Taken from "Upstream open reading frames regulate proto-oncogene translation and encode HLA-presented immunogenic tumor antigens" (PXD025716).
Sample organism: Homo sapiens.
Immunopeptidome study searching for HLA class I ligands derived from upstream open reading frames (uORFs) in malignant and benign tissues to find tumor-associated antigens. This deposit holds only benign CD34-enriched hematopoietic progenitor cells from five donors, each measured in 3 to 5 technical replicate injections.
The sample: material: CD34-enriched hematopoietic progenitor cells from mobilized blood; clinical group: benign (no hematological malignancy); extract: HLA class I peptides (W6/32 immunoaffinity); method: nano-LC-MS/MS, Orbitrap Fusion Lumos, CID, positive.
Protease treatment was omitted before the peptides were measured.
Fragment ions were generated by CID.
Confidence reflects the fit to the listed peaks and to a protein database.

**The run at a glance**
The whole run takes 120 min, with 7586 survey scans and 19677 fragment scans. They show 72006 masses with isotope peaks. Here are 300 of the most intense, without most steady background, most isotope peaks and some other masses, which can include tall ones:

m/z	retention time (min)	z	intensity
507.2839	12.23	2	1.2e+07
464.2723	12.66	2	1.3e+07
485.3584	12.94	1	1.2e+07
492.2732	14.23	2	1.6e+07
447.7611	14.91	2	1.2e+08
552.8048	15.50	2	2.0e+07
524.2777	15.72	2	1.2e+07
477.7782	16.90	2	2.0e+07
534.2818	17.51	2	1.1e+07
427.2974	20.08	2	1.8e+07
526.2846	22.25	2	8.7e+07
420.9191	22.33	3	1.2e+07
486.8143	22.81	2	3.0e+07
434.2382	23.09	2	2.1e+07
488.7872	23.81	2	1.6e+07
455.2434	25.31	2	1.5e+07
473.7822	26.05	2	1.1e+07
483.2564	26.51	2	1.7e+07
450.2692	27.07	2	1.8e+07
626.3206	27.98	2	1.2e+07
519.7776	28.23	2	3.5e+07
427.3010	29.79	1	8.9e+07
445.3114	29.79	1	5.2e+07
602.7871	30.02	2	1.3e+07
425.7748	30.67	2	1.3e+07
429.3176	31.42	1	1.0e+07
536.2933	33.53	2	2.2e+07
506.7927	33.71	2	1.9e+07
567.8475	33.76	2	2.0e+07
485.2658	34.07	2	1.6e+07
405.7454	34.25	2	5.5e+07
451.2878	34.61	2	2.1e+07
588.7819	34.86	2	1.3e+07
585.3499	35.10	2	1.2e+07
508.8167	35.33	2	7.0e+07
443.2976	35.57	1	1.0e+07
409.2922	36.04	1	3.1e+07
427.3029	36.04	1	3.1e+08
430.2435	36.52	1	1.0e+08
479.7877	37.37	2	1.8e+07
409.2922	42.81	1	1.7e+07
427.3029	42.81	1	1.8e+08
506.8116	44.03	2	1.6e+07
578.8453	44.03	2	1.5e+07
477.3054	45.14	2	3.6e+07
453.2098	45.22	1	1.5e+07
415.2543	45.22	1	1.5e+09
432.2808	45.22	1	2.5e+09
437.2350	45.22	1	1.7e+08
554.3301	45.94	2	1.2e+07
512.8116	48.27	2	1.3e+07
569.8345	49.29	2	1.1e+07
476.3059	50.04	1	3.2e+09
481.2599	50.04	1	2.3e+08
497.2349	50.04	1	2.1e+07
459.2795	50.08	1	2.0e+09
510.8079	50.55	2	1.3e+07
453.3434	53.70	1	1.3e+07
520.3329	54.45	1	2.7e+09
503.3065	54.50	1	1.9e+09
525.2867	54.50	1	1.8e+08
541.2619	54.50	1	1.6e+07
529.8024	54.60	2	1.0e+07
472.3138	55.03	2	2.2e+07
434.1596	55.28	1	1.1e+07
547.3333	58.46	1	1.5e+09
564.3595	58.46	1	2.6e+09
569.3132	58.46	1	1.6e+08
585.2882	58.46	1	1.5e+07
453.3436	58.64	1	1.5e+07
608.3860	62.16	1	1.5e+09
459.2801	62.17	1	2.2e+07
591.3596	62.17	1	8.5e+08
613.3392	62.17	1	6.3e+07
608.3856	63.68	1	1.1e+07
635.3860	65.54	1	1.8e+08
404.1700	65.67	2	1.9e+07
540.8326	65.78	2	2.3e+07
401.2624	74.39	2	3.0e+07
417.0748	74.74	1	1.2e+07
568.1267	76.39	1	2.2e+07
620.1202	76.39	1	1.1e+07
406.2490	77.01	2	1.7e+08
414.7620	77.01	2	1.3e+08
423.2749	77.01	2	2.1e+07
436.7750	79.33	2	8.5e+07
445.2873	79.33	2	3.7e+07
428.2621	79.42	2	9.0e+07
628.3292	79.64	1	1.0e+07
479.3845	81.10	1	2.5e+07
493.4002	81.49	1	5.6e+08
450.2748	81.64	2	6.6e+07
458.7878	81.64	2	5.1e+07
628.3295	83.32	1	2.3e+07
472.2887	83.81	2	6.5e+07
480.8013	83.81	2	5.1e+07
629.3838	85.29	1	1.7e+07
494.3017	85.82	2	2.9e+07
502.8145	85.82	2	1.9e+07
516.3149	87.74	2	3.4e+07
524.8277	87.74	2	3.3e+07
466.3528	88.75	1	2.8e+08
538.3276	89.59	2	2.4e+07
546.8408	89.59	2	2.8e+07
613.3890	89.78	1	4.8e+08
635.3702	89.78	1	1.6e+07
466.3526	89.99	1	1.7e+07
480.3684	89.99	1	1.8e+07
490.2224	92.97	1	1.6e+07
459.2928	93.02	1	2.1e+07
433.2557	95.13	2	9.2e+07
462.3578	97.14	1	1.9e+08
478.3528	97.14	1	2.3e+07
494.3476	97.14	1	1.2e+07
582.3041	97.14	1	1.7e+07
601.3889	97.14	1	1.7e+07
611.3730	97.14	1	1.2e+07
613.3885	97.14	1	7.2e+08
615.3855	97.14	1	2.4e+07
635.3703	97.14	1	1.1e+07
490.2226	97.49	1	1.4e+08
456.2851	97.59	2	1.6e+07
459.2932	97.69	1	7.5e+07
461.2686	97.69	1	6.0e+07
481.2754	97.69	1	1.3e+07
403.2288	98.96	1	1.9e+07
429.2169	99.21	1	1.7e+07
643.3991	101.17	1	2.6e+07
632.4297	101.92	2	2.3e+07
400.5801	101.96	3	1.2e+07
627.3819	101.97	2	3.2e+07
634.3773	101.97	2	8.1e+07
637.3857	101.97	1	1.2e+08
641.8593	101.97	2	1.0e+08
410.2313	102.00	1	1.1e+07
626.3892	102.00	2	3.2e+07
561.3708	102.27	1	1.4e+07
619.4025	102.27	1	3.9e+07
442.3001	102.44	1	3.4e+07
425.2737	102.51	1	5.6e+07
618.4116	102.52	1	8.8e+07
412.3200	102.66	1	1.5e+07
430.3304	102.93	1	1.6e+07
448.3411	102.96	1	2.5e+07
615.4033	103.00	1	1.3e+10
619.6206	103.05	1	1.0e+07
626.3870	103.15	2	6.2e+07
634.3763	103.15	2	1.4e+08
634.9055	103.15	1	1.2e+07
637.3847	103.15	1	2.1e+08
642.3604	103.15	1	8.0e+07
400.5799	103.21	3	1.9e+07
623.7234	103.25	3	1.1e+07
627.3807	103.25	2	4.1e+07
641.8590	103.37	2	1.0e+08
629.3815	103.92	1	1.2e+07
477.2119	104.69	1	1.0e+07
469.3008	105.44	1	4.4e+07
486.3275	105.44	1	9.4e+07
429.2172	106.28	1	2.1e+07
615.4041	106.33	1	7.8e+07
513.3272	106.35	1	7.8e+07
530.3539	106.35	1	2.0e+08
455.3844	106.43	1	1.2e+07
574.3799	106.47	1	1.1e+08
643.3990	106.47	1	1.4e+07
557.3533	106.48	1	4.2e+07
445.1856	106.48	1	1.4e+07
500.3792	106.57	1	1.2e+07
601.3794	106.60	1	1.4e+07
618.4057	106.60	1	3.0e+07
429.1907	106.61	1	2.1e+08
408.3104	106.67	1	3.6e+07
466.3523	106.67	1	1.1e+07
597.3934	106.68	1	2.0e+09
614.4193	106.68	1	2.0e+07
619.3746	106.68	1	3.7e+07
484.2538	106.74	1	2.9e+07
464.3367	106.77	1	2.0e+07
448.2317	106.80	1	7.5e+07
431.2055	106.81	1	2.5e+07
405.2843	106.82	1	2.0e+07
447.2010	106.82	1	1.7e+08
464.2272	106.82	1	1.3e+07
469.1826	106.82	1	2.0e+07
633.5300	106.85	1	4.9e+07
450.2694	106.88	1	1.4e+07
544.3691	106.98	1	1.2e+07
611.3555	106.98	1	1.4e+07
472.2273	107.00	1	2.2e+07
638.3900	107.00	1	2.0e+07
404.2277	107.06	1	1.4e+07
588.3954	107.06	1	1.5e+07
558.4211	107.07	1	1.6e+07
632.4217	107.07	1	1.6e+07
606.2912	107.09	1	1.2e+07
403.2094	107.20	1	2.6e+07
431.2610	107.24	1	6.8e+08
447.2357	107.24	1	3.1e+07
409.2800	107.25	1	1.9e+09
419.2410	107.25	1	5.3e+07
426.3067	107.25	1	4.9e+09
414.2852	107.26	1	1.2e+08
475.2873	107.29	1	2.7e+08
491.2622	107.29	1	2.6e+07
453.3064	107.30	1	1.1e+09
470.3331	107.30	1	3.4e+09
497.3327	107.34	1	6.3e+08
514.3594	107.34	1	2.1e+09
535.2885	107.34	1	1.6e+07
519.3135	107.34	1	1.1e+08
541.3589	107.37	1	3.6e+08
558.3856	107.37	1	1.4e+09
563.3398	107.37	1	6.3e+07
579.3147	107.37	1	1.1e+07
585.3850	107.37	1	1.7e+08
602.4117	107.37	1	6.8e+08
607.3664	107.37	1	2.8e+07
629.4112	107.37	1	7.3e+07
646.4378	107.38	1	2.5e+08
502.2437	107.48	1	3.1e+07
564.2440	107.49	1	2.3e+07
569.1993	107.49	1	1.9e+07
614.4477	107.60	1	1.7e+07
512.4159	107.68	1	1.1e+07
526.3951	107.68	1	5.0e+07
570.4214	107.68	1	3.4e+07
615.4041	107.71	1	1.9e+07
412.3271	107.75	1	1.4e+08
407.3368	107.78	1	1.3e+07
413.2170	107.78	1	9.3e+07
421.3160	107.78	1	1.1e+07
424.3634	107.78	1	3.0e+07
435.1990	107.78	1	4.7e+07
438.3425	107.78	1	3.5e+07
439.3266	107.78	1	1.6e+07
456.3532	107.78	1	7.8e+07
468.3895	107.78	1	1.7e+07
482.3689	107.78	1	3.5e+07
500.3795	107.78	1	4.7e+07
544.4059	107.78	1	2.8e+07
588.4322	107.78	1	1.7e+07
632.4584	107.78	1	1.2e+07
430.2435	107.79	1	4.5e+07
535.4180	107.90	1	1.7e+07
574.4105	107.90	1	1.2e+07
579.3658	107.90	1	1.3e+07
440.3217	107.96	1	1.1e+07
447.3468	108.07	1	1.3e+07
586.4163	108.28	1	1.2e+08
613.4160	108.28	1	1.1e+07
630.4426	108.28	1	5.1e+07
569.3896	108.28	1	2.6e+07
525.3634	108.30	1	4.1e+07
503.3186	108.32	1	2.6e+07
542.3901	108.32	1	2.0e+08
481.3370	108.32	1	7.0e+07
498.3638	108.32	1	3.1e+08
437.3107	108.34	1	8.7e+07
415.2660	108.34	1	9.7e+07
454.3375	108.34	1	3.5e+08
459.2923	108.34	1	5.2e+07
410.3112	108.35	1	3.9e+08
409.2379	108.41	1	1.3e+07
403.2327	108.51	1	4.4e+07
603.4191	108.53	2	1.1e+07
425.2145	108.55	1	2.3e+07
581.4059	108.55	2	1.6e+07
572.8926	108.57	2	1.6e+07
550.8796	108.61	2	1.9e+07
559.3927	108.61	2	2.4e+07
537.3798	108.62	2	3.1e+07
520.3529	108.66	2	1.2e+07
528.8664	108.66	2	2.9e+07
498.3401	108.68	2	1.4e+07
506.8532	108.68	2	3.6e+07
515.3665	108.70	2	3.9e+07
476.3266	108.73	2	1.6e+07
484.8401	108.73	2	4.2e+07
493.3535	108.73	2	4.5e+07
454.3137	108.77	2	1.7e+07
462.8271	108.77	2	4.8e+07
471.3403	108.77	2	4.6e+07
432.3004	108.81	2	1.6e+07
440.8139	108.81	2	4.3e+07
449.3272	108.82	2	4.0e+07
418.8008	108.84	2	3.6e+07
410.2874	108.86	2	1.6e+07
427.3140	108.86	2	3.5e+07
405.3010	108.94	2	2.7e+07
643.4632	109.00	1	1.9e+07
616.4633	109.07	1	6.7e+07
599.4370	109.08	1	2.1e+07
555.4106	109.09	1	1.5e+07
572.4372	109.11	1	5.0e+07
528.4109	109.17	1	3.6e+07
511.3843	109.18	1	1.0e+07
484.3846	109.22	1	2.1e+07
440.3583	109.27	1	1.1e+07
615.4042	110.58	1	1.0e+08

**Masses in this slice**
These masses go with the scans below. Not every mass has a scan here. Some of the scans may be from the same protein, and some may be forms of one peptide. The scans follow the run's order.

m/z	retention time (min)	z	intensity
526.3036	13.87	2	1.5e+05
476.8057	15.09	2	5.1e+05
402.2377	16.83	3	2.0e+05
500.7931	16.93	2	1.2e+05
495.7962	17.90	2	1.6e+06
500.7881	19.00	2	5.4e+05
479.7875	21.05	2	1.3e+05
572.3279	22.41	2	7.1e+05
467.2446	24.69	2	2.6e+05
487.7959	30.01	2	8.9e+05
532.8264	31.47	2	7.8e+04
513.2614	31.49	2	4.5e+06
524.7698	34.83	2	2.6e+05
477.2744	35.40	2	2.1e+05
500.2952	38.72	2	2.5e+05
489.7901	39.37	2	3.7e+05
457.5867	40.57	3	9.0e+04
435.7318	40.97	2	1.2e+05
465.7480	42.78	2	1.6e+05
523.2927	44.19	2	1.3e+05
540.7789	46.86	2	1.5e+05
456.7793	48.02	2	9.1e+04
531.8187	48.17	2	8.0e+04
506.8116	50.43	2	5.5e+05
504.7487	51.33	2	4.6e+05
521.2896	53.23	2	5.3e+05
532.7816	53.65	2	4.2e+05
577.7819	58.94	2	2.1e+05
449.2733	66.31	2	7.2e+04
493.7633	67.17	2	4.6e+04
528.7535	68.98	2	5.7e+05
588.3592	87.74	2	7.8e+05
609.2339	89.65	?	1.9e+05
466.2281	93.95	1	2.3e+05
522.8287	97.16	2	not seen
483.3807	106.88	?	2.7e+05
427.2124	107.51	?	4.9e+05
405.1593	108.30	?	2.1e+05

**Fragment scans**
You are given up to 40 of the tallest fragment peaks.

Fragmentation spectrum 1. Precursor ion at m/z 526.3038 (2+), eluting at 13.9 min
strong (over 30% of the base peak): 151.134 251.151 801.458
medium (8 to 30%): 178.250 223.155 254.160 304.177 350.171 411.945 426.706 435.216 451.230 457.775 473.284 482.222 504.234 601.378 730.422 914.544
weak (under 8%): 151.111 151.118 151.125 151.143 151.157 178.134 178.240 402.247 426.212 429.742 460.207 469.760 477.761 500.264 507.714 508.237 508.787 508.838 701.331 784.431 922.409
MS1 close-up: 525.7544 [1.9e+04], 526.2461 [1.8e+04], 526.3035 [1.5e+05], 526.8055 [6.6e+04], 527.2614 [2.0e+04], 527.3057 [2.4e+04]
Fragment assignments: 402.247 = y3 | 473.284 = y4 | 601.378 = y5 | 730.422 = y6 | 801.458 = y7 | 914.544 = y8 | 457.775 = y8++ | 251.151 = b2 | 451.230 = b4 | 784.431 = y7-NH3 | 304.177 = b3-H2O | 223.155 = a2
Ranking:
* HLAEKALNR: confident, 99%
Protein: YLP motif-containing protein 1 (YLPM1, P49750)

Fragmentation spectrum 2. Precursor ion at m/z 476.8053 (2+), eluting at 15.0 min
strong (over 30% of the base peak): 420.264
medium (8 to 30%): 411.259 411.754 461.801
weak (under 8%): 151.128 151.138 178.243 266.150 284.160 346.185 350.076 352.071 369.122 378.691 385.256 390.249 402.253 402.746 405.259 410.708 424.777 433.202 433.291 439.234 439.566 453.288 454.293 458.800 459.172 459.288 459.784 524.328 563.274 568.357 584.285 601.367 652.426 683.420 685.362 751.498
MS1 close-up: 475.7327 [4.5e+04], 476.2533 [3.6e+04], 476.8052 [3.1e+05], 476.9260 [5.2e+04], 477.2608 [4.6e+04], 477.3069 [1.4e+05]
Fragment assignments: 385.256 = y3 | 433.291 = y7++ | 284.160 = b3 | 568.357 = b5 | 411.259 = b7++ | 524.328 = y4-NH3 | 652.426 = y5-NH3 | 751.498 = y6-NH3 | 424.777 = y7-NH3++ | 266.150 = b3-H2O | 402.253 = b7-H2O++ | 402.746 = b7-NH3++
Ranking:
* SPVKRPRL: confident, 98%
Protein: AN1-type zinc finger protein 3 (ZFAND3, Q9H8U3)

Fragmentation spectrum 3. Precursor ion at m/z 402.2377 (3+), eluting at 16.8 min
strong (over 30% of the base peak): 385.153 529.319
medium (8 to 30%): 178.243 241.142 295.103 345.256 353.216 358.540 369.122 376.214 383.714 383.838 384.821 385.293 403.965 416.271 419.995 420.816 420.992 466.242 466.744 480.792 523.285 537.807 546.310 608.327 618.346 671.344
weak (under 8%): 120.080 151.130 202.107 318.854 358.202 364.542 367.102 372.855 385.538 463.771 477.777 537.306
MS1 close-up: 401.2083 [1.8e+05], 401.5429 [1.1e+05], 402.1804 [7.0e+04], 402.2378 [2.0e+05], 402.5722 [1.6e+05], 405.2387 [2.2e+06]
Fragment assignments: 416.271 = y6++ | 480.792 = y7++ | 529.319 = y8++ | 353.216 = y8+++ | 537.306 = b8++ | 120.080 = imm. F | 537.807 = b8++ M+1
Ranking:
* FPEKRRMKL: confident, 99%
Protein: Helicase MOV-10 (MOV10, Q9HCE1)

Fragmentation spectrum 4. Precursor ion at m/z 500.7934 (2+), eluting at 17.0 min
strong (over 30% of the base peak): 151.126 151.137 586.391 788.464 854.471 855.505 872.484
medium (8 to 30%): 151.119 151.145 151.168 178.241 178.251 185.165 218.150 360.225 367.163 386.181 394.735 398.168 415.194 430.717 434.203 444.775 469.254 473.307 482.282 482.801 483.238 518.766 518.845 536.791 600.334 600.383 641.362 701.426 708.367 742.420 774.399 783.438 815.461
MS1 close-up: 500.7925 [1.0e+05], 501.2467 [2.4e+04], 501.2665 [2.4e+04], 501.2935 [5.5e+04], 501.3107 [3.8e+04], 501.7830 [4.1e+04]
Fragment assignments: 218.150 = y2 | 360.225 = y4 | 473.307 = y5 | 586.391 = y6 | 701.426 = y7 | 815.461 = y8 | 872.484 = y9 | 415.194 = b4 | 641.362 = b6 | 783.438 = b8 | 854.471 = b9 | 398.168 = b4-NH3
Ranking:
* KGNDIIAAAK: confident, 99%
Protein: Vinculin (VCL, P18206)

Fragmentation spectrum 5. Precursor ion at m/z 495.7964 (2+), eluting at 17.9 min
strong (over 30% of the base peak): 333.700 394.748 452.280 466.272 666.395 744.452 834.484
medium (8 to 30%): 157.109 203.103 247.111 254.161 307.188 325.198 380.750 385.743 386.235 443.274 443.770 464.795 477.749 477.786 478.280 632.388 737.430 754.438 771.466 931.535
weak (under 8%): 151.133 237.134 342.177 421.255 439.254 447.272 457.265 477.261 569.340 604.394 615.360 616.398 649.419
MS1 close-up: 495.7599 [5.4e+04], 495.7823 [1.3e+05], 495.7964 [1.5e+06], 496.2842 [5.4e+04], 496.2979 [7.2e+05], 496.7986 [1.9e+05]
Fragment assignments: 203.103 = y2 | 569.340 = y5 | 666.395 = y6 | 333.700 = y6++ | 737.430 = y7 | 834.484 = y8 | 254.161 = b2 | 325.198 = b3 | 632.388 = b6 | 394.748 = b7++ | 443.274 = b8++ | 342.177 = y3-NH3 | 237.134 = b2-NH3 | 307.188 = b3-H2O | 615.360 = b6-NH3 | 771.466 = b7-NH3 | 385.743 = b7-H2O++ | 386.235 = b7-NH3++ | 604.394 = a6
Ranking:
* RPAPPLRPS: confident, 99%
Protein: Rho guanine nucleotide exchange factor 6 (ARHGEF6, Q15052) (or a close relative)

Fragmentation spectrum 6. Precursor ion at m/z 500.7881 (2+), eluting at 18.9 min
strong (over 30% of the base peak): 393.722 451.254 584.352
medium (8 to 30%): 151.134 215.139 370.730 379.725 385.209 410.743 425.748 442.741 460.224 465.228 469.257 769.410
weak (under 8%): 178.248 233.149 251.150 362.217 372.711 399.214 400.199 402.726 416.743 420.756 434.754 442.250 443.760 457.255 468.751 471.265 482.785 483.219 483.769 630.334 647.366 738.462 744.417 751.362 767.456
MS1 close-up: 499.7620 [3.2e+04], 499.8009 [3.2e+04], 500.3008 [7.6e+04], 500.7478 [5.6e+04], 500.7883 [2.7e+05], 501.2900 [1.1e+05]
Fragment assignments: 215.139 = y2 | 584.352 = y6 | 370.730 = y7++ | 630.334 = b6 | 393.722 = b7++ | 442.250 = b8++ | 362.217 = y7-NH3++ | 410.743 = y8-NH3++ | 399.214 = b3-H2O | 400.199 = b3-NH3 | 769.410 = b7-NH3 | 385.209 = b7-NH3++
Ranking:
* YPRGGVRPV: confident, 99%
Protein: GEM-interacting protein (GMIP, Q9P107)

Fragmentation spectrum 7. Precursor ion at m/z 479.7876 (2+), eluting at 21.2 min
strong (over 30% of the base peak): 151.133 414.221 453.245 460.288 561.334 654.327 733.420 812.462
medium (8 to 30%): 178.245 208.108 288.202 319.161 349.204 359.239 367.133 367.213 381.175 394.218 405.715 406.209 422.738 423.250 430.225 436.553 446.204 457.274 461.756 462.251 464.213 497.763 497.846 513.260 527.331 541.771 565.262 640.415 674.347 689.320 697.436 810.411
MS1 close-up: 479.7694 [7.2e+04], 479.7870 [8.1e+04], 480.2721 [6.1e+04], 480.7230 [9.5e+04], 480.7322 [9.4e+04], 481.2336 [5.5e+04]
Fragment assignments: 319.161 = y3 | 527.331 = b5 | 640.415 = b6 | 697.436 = b7 | 812.462 = b8
Ranking:
* RIASVLGDK: probable, 90%
Protein: Disco-interacting protein 2 homolog B (DIP2B, Q9P265)
Likely co-fragmented peptide: QPATTTARL, charge 2, m/z 479.77; its peaks: 288.202 = y2 | 359.239 = y3 | 460.288 = y4 | 561.334 = y5 | 733.420 = y7

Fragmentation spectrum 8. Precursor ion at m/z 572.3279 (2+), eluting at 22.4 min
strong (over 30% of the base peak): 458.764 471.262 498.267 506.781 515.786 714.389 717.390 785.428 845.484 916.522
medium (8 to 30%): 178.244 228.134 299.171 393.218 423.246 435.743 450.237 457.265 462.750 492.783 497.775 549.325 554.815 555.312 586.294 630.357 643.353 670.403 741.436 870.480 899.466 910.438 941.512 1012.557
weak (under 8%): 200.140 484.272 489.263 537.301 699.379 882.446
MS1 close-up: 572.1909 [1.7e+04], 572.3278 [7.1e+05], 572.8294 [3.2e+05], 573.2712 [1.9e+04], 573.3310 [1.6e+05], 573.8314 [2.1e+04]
Fragment assignments: 630.357 = y6 | 717.390 = y7 | 845.484 = y8 | 423.246 = y8++ | 916.522 = y9 | 458.764 = y9++ | 515.786 = y10++ | 228.134 = b2 | 299.171 = b3 | 670.403 = b6 | 741.436 = b7 | 870.480 = b8 | 435.743 = b8++ | 941.512 = b9 | 471.262 = b9++ | 1012.557 = b10 | 506.781 = b10++ | 699.379 = y7-H2O | 462.750 = b9-NH3++ | 497.775 = b10-H2O++ | 498.267 = b10-NH3++ | 200.140 = a2
Ranking:
* INAKSRAEAAL: confident, 99%
Protein: SWI/SNF-related matrix-associated actin-dependent regulator of chromatin subfamily E member 1 (SMARCE1, Q969G3)

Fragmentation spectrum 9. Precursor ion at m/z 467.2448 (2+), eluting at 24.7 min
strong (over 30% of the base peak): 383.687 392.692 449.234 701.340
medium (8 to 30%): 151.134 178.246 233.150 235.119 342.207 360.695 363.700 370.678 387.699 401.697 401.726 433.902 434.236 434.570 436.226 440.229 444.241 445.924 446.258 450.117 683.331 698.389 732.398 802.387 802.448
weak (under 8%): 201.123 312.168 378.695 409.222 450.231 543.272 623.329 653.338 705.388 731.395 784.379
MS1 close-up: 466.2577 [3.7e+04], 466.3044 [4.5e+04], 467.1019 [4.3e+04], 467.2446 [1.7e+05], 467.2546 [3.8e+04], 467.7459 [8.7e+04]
Fragment assignments: 233.150 = y2 | 705.388 = y7 | 802.448 = y8 | 401.726 = y8++ | 543.272 = b5 | 701.340 = b7 | 802.387 = b8 | 401.697 = b8++ | 683.331 = b7-H2O | 784.379 = b8-H2O | 392.692 = b8-H2O++
Ranking:
* MPRGTGTTL: confident, 99%
Protein: ATPase SWSAP1 (SWSAP1, Q6NVH7)

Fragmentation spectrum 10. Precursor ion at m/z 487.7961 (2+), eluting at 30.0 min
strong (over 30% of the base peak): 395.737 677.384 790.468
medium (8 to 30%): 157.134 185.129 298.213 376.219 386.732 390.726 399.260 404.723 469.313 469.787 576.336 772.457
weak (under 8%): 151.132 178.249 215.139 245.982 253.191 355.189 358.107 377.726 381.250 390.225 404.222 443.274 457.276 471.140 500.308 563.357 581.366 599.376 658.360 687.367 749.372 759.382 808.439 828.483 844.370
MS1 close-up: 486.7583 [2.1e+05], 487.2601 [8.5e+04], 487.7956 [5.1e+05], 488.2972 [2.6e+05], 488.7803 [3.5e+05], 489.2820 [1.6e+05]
Fragment assignments: 376.219 = y3 | 576.336 = y5 | 677.384 = y6 | 790.468 = y7 | 395.737 = y7++ | 185.129 = b2 | 298.213 = b3 | 399.260 = b4 | 500.308 = b5 | 599.376 = b6 | 828.483 = b8 | 457.276 = y4-H2O | 772.457 = y7-H2O | 386.732 = y7-H2O++ | 443.274 = y8-H2O++ | 381.250 = b4-H2O | 581.366 = b6-H2O | 157.134 = a2 | 215.139 = internal LT
Ranking:
* AILTTVTQK: confident, 99%
Protein: Superkiller complex protein 3 (SKIC3, Q6PGP7)

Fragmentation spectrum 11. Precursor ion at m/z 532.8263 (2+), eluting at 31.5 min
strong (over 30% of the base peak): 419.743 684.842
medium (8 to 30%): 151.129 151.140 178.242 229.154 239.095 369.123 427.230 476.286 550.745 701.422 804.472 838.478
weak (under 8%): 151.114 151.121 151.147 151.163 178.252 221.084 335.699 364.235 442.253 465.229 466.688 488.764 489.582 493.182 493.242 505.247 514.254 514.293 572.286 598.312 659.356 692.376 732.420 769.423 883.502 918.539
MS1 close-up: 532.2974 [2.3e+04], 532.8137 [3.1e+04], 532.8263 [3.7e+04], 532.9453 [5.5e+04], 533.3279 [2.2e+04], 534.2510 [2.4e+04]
Fragment assignments: 701.422 = y6 | 838.478 = y7 | 419.743 = y7++ | 476.286 = y8++ | 364.235 = b3 | 692.376 = b6 | 918.539 = b8
Ranking:
* ILHDNVILK: likely, 80%
* LLHPVTSGLK: unlikely, 15%
Protein: Nucleosome assembly protein 1-like 3 (NAP1L3, Q99457), if the peptide is right

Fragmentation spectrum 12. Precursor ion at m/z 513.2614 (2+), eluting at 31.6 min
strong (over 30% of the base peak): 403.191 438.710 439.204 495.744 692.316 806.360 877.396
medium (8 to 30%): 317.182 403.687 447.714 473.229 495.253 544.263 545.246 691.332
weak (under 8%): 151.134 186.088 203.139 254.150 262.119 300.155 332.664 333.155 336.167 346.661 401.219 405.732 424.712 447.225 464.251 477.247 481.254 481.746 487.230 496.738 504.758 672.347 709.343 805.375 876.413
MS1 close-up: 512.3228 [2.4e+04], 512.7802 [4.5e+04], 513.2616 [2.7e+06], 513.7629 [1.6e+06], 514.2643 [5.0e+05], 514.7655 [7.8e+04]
Fragment assignments: 203.139 = y2 | 317.182 = y3 | 464.251 = y4 | 672.347 = y6 | 709.343 = b6 | 447.714 = b8++ | 300.155 = y3-NH3 | 447.225 = y4-NH3 | 336.167 = b3-H2O | 473.229 = b4-H2O | 544.263 = b5-H2O | 545.246 = b5-NH3 | 691.332 = b6-H2O | 692.316 = b6-NH3 | 346.661 = b6-NH3++ | 805.375 = b7-H2O | 806.360 = b7-NH3 | 403.191 = b7-H2O++ | 403.687 = b7-NH3++ | 876.413 = b8-H2O | 877.396 = b8-NH3 | 438.710 = b8-H2O++ | 439.204 = b8-NH3++ | 186.088 = internal NA | 262.119 = internal FN | 333.155 = internal AFN
Ranking:
* QPQHAFNAL: confident, 99%
Protein: Cbp/p300-interacting transactivator 2 (CITED2, Q99967)

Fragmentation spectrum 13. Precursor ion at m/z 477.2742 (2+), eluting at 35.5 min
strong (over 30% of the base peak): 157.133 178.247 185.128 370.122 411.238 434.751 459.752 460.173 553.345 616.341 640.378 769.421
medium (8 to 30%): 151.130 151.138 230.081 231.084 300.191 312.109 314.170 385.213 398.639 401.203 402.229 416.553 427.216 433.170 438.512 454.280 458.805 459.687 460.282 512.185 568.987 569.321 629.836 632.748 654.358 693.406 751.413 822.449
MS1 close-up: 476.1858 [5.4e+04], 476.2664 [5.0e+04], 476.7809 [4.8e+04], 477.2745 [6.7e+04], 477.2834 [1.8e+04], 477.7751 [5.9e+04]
Fragment assignments: 300.191 = y3 | 553.345 = y5 | 640.378 = y6 | 769.421 = y7 | 385.213 = y7++ | 185.128 = b2 | 314.170 = b3 | 401.203 = b4 | 654.358 = b6 | 751.413 = b7 | 822.449 = b8 | 157.133 = a2 | 427.216 = internal LESP
Ranking:
* ALESPRPAL: confident, 99%
Protein: Na(+)/H(+) exchange regulatory cofactor NHE-RF1 (NHERF1, O14745)

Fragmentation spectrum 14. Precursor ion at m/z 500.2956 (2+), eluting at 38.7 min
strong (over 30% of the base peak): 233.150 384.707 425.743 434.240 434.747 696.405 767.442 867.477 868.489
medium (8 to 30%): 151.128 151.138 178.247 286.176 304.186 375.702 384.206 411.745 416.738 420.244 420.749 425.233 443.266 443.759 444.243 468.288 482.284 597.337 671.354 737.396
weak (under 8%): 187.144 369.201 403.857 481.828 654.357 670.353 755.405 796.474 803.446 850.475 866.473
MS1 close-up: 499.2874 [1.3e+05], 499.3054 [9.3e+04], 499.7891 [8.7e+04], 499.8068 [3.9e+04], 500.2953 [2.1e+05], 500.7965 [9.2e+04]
Fragment assignments: 233.150 = y2 | 304.186 = y3 | 443.759 = y8++ | 597.337 = b5 | 696.405 = b6 | 767.442 = b7 | 868.489 = b8 | 434.747 = b8++ | 286.176 = y3-H2O | 850.475 = b8-H2O | 425.743 = b8-H2O++ | 654.357 = internal PRETVA
Ranking:
* LPRETVATL: confident, 99%
Protein: KRAB-A domain-containing protein 2 (KRBA2, Q6ZNG9)

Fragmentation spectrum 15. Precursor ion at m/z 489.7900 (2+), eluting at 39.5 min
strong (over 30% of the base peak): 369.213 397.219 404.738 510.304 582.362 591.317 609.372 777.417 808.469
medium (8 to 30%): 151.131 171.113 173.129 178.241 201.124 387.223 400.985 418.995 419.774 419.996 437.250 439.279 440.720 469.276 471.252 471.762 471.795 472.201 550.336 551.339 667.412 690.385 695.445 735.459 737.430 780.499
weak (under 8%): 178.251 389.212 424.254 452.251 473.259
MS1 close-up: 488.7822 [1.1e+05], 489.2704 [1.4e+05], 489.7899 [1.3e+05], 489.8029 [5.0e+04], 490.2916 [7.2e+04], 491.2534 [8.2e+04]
Fragment assignments: 397.219 = y3 | 510.304 = y4 | 609.372 = y5 | 737.430 = y6 | 808.469 = y7 | 404.738 = y7++ | 171.113 = b2 | 469.276 = b5 | 582.362 = b6 | 695.445 = b7 | 452.251 = b5-NH3
Ranking:
* AVAQVLLQH: confident, 99%
Protein: Protein NYNRIN (NYNRIN, Q9P2P1)

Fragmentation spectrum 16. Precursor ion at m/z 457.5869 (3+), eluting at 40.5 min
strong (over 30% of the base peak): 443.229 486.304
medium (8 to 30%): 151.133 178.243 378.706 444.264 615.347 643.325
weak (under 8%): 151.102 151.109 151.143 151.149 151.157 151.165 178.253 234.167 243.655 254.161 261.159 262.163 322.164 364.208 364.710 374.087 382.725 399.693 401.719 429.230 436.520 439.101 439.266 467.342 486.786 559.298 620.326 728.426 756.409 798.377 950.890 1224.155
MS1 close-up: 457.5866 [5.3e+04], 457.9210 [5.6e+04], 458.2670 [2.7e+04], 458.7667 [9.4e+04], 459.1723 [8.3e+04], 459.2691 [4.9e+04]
Fragment assignments: 486.304 = y4 | 243.655 = y4++ | 615.347 = y5 | 728.426 = y6 | 559.298 = y9++ | 254.161 = b2 | 643.325 = b5 | 322.164 = b5++ | 756.409 = b6 | 378.706 = b6++ | 443.229 = b7++ | 620.326 = b10++ | 429.230 = y7-H2O++
Ranking:
* RPLEM[Oxidation]IEPRTL: confident, 99%
Protein: Small ribosomal subunit protein uS9 (RPS16, P62249)

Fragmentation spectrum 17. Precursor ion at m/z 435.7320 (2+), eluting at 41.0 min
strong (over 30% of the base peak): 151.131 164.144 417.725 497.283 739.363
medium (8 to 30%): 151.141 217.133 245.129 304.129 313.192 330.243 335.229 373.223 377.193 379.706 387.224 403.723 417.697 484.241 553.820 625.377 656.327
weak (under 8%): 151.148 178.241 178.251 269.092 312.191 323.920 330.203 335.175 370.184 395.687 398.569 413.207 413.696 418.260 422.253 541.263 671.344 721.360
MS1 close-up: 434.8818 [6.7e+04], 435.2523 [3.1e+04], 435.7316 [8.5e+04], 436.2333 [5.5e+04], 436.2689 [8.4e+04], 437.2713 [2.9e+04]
Fragment assignments: 330.203 = y3 | 387.224 = y4 | 413.207 = b4 | 484.241 = b5 | 541.263 = b6 | 739.363 = b8 | 312.191 = y3-H2O | 656.327 = y7-H2O
Ranking:
* VPTDAGPTL: confident, 99%
Protein: Protein NYNRIN (NYNRIN, Q9P2P1)

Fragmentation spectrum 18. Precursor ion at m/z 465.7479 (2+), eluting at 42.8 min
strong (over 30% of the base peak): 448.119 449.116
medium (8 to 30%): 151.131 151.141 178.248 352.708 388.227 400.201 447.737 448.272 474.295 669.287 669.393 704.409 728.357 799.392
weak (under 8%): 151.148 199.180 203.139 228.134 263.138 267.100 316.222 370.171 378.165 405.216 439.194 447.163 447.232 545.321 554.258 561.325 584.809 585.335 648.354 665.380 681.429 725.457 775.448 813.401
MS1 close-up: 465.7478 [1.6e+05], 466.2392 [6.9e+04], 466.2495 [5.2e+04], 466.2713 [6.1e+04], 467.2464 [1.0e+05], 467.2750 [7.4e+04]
Fragment assignments: 203.139 = y2 | 316.222 = y3 | 474.295 = y5 | 561.325 = y6 | 648.354 = y7 | 370.171 = b4 | 728.357 = b8 | 799.392 = b9 | 439.194 = b5-H2O
Ranking:
* GPQSSGTLAL: confident, 99%
Protein: Protein NYNRIN (NYNRIN, Q9P2P1)

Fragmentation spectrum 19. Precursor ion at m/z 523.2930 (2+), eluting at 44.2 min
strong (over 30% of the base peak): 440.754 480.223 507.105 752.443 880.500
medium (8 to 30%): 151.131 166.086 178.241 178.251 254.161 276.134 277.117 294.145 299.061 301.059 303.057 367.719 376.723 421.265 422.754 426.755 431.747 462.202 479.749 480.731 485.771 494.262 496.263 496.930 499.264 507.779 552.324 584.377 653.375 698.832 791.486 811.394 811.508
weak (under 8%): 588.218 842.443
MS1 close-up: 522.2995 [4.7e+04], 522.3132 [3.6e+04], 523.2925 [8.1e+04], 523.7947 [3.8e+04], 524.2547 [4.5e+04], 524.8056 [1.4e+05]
Fragment assignments: 166.086 = y1 | 294.145 = y2 | 494.262 = y4 | 254.161 = b2 | 552.324 = b5 | 653.375 = b6 | 752.443 = b7 | 376.723 = b7++ | 880.500 = b8 | 440.754 = b8++ | 276.134 = y2-H2O | 277.117 = y2-NH3 | 367.719 = b7-H2O++ | 431.747 = b8-H2O++
Ranking:
* RPQGITVQF: confident, 99%
Protein: Proline and serine-rich protein 2 (PROSER2, Q86WR7)

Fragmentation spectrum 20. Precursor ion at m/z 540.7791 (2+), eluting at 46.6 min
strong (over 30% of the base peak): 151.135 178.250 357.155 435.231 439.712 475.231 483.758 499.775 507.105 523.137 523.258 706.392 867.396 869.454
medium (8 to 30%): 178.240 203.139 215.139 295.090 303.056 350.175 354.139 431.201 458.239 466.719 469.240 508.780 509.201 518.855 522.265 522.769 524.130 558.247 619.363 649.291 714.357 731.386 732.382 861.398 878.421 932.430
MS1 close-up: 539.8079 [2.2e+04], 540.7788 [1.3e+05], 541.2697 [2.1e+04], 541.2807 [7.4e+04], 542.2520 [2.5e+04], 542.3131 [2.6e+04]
Fragment assignments: 203.139 = y2 | 350.175 = y3 | 619.363 = y5 | 706.392 = y6 | 869.454 = y7 | 435.231 = y7++ | 483.758 = y8++ | 731.386 = b6 | 878.421 = b7 | 439.712 = b7++ | 475.231 = b8++ | 357.155 = b3-H2O | 714.357 = b6-NH3 | 861.398 = b7-NH3 | 431.201 = b7-NH3++ | 932.430 = b8-NH3 | 466.719 = b8-NH3++ | 508.780 = p-CH4SO++
Ranking:
* NPYSRLM[Oxidation]AL: confident, 99%
Protein: Ubiquitin-like modifier-activating enzyme 5 (UBA5, Q9GZZ9)

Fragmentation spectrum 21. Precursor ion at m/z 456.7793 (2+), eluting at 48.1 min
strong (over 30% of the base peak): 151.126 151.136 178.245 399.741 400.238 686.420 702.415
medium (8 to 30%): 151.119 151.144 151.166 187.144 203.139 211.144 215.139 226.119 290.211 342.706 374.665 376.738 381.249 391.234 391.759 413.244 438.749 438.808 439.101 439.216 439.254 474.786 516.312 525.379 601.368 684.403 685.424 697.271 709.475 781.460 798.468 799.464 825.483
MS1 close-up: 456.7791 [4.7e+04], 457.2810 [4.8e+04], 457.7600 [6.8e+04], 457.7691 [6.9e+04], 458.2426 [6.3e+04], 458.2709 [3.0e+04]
Fragment assignments: 203.139 = y2 | 601.368 = y5 | 702.415 = y6 | 799.464 = y7 | 400.238 = y7++ | 211.144 = b2 | 781.460 = b7 | 391.234 = b7++ | 684.403 = y6-H2O | 342.706 = y6-H2O++
Ranking:
* LPTLREAL: probable, 95%
Protein: Peroxisomal biogenesis factor 3 (PEX3, P56589)

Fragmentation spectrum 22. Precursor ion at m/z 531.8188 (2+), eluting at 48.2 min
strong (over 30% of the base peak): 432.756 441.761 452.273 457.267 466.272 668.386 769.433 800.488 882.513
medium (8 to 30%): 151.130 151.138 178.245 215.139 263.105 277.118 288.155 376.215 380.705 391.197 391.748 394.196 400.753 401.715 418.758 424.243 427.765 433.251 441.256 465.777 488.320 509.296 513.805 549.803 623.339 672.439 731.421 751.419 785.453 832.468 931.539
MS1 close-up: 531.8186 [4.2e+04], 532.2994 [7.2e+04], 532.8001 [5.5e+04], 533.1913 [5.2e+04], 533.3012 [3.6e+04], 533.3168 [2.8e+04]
Fragment assignments: 488.320 = y4 | 672.439 = y6 | 400.753 = y7++ | 391.197 = b3 | 731.421 = b6 | 832.468 = b7 | 931.539 = b8 | 466.272 = b8++ | 391.748 = y7-H2O++ | 457.267 = b8-H2O++
Ranking:
* YVQALRTVL: confident, 99%
Protein: Protein arginine N-methyltransferase 7 (PRMT7, Q9NVM4)

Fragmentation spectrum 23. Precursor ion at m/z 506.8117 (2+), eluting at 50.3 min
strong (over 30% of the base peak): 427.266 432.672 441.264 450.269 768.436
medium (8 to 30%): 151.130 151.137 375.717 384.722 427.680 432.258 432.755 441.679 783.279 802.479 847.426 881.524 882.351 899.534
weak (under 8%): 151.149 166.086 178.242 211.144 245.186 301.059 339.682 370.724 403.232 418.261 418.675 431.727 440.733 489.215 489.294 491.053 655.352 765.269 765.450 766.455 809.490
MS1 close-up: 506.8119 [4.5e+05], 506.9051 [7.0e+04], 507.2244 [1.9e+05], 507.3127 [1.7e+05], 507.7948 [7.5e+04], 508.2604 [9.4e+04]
Fragment assignments: 245.186 = y2 | 802.479 = y7 | 899.534 = y8 | 450.269 = y8++ | 211.144 = b2 | 768.436 = b7 | 384.722 = b7++ | 881.524 = b8 | 441.264 = b8++ | 375.717 = b7-H2O++ | 432.258 = b8-H2O++ | 432.755 = b8-NH3++ | 655.352 = internal PSIRNS
Ranking:
* IPSIRNSIL: confident, 99%
Protein: Ubiquitin carboxyl-terminal hydrolase 9Y (USP9Y, O00507)

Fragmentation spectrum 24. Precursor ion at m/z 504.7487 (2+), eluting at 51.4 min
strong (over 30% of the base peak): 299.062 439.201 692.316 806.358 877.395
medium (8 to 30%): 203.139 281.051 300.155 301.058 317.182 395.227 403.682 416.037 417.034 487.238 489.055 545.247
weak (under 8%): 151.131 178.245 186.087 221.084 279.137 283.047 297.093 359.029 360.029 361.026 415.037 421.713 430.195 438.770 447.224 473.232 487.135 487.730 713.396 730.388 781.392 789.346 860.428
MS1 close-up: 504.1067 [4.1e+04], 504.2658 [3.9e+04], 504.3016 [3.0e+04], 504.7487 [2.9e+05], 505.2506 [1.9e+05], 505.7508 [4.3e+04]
Compared with scan 12, this peptide measures about 17.03 Da lighter. Shared peaks include scan 12's y2 and y3. Shifted by that mass, divided by the ion's charge: that scan's b6 to 692.316, b8++ to 439.201.
Fragment assignments: 203.139 = y2 | 317.182 = y3 | 545.247 = b5 | 692.316 = b6 | 806.358 = b7 | 403.682 = b7++ | 877.395 = b8 | 439.201 = b8++ | 300.155 = y3-NH3 | 447.224 = y4-NH3 | 430.195 = b8-H2O++ | 186.087 = internal NA
Ranking:
* [Gln->pyro-Glu]-QPQHAFNAL: confident, 99%
Protein: Cbp/p300-interacting transactivator 2 (CITED2, Q99967)

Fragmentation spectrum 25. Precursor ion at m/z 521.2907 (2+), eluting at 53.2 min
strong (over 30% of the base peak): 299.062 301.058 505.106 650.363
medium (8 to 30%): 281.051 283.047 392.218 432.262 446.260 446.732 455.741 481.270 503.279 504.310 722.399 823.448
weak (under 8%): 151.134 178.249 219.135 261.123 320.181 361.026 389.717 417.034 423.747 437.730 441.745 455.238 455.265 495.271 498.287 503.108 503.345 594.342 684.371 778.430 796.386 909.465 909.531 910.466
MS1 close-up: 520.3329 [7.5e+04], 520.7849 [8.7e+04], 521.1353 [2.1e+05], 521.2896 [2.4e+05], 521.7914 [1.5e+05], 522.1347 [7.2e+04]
Fragment assignments: 219.135 = y2 | 320.181 = y3 | 684.371 = y6 | 495.271 = b4 | 594.342 = b5 | 722.399 = b6 | 823.448 = b7 | 910.466 = b8 | 455.741 = b8++ | 446.732 = b8-H2O++
Ranking:
* FPIHVQTSL: probable, 90%
Protein: Protein arginine N-methyltransferase 7 (PRMT7, Q9NVM4)

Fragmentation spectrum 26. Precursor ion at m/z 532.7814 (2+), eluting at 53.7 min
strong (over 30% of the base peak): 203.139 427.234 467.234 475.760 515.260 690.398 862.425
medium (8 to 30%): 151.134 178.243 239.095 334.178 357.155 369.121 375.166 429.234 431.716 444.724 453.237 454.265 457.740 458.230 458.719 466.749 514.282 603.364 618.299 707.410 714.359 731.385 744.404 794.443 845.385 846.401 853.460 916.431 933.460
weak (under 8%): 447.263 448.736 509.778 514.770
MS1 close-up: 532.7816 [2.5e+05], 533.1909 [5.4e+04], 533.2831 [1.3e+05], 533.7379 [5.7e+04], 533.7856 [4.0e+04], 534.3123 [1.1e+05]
Against scan 20, the neutral mass is about 16.00 Da lighter. Recurring here: that scan's b6 and y2. Shifted by that mass, divided by the ion's charge: that scan's b7 to 862.425, b7++ to 431.716, b8++ to 467.234, y3 to 334.178, y5 to 603.364.
Fragment assignments: 203.139 = y2 | 334.178 = y3 | 447.263 = y4 | 603.364 = y5 | 690.398 = y6 | 853.460 = y7 | 427.234 = y7++ | 475.760 = y8++ | 375.166 = b3 | 618.299 = b5 | 731.385 = b6 | 862.425 = b7 | 431.716 = b7++ | 933.460 = b8 | 467.234 = b8++ | 357.155 = b3-H2O | 714.359 = b6-NH3 | 916.431 = b8-NH3 | 458.230 = b8-H2O++ | 458.719 = b8-NH3++
Ranking:
* NPYSRLMAL: confident, 99%
Protein: Ubiquitin-like modifier-activating enzyme 5 (UBA5, Q9GZZ9)

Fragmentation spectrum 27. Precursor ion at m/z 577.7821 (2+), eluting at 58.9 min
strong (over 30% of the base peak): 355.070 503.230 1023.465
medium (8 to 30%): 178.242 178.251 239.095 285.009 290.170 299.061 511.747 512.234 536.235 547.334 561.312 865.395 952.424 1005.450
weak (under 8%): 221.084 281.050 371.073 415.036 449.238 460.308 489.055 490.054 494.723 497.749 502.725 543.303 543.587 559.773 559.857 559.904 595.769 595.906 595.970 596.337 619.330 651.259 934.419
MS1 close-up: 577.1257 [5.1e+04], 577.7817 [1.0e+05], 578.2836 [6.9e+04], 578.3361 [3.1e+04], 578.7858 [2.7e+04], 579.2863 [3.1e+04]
Fragment assignments: 290.170 = y3 | 619.330 = y6 | 536.235 = b5 | 651.259 = b6 | 865.395 = b8 | 952.424 = b9 | 1023.465 = b10 | 934.419 = b9-H2O | 1005.450 = b10-H2O
Ranking:
* SPYSTDTLSAL: confident, 99%
Protein: Homeodomain-interacting protein kinase 1 (HIPK1, Q86Z02)

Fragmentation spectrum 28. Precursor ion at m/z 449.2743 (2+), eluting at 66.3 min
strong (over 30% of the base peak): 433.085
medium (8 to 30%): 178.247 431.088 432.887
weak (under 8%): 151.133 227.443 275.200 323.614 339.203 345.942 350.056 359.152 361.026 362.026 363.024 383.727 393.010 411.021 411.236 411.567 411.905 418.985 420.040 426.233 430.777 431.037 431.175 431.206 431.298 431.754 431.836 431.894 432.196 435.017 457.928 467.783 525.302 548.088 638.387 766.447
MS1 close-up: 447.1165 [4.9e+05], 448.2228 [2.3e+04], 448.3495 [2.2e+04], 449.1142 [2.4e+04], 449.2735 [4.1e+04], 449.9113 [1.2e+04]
Fragment assignments: 339.203 = b4 | 426.233 = b5 | 525.302 = b6 | 638.387 = b7 | 766.447 = b8
Ranking:
* APAVSVLQL: probable, 85%
* another sequence or form: unlikely, 15%
Protein: Coatomer subunit gamma-2 (COPG2, Q9UBF2) (or a close relative)

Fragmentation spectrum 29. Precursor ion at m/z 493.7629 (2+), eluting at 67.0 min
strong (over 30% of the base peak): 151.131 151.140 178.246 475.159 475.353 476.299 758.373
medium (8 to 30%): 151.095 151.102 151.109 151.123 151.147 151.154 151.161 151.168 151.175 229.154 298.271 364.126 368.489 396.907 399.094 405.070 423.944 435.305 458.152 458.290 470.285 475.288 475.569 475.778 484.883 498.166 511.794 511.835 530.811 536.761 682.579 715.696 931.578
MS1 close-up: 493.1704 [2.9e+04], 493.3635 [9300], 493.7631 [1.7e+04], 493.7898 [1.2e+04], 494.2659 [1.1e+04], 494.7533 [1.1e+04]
Fragment assignments: no ion series assigned
Ranking: unidentified

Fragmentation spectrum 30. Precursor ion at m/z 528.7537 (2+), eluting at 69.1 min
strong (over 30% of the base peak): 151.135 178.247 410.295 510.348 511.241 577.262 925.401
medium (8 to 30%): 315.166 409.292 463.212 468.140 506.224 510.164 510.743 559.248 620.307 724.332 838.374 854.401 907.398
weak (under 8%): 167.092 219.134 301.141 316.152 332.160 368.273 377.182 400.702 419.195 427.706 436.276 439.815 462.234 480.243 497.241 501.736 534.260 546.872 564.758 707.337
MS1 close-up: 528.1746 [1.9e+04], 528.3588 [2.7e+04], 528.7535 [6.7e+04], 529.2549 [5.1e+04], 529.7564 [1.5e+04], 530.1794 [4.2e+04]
Fragment assignments: 219.134 = y2 | 480.243 = y4 | 332.160 = b3 | 419.195 = b4 | 506.224 = b5 | 577.262 = b6 | 724.332 = b7 | 838.374 = b8 | 925.401 = b9 | 315.166 = y3-H2O | 316.152 = y3-NH3 | 462.234 = y4-H2O | 463.212 = y4-NH3 | 534.260 = y5-NH3 | 620.307 = y6-H2O | 707.337 = y7-H2O | 854.401 = y8-H2O | 559.248 = b6-H2O | 907.398 = b9-H2O
Ranking:
* SPFSSAFNSL: confident, 99%
Protein: Protein NYNRIN (NYNRIN, Q9P2P1)

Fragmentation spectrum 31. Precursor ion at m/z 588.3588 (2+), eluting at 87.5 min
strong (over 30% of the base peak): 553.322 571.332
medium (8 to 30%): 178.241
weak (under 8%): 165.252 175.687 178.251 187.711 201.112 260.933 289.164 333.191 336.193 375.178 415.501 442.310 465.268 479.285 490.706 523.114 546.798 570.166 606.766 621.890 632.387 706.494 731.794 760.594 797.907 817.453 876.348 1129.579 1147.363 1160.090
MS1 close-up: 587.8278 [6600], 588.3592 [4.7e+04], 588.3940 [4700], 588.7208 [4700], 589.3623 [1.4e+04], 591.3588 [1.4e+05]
Fragment assignments: no ion series assigned
Ranking: unidentified

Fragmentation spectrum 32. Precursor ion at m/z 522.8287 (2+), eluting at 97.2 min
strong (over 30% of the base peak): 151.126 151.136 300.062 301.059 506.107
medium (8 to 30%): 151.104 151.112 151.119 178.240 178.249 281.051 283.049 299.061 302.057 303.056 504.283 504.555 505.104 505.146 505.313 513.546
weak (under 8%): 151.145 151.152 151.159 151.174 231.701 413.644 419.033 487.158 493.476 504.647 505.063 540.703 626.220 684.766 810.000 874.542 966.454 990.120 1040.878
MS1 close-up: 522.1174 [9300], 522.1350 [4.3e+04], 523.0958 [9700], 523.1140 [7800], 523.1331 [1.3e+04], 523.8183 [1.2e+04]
Fragment assignments: no ion series assigned
Ranking: unassigned

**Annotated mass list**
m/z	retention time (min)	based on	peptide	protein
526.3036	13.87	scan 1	HLAEKALNR	YLPM1
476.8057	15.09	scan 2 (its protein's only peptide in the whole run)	SPVKRPRL	ZFAND3 (rests on one peptide)
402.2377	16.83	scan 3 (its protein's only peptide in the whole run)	FPEKRRMKL	MOV10 (rests on one peptide)
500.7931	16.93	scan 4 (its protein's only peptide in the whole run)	KGNDIIAAAK	VCL (rests on one peptide)
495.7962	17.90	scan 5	RPAPPLRPS	ARHGEF6 (or a close relative)
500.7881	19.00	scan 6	YPRGGVRPV	GMIP
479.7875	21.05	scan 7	RIASVLGDK	DIP2B
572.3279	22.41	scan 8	INAKSRAEAAL	SMARCE1
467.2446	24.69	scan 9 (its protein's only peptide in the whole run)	MPRGTGTTL	SWSAP1 (rests on one peptide)
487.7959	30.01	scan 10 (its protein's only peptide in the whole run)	AILTTVTQK	SKIC3 (rests on one peptide)
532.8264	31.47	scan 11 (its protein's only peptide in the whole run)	ILHDNVILK (uncertain)	NAP1L3, if the peptide is right (rests on one peptide)
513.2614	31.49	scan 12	QPQHAFNAL	CITED2
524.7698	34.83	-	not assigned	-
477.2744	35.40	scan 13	ALESPRPAL	NHERF1
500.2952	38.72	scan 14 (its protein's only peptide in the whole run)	LPRETVATL	KRBA2 (rests on one peptide)
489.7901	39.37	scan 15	AVAQVLLQH	NYNRIN
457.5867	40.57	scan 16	RPLEM[Oxidation]IEPRTL	RPS16
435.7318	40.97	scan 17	VPTDAGPTL	NYNRIN
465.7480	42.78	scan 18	GPQSSGTLAL	NYNRIN
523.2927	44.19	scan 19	RPQGITVQF	PROSER2
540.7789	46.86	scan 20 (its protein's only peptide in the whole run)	NPYSRLM[Oxidation]AL	UBA5 (rests on one peptide)
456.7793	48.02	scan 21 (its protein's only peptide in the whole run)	LPTLREAL	PEX3 (rests on one peptide)
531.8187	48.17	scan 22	YVQALRTVL	PRMT7
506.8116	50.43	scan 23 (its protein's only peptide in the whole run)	IPSIRNSIL	USP9Y (rests on one peptide)
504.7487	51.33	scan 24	[Gln->pyro-Glu]-QPQHAFNAL	CITED2
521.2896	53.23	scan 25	FPIHVQTSL	PRMT7
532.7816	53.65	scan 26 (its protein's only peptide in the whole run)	NPYSRLMAL	UBA5 (rests on one peptide)
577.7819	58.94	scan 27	SPYSTDTLSAL	HIPK1
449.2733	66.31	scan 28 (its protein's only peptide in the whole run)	APAVSVLQL	COPG2 (or a close relative) (rests on one peptide)
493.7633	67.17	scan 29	not assigned	-
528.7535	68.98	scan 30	SPFSSAFNSL	NYNRIN
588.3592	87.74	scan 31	not assigned	-
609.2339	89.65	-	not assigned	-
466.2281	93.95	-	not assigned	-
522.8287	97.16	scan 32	not assigned	-
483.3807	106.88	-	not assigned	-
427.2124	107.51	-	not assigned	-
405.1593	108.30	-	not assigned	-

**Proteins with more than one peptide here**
- Scans 15, 17, 18 and 30: 4 peptides of Protein NYNRIN (NYNRIN, Q9P2P1). These scans cover residues 686-694, 724-733, 1505-1514 and 1658-1666 of its 1898 residues.
- Scans 22 and 25: 2 peptides of Protein arginine N-methyltransferase 7 (PRMT7, Q9NVM4). These scans cover residues 197-205 and 391-399 of its 692 residues.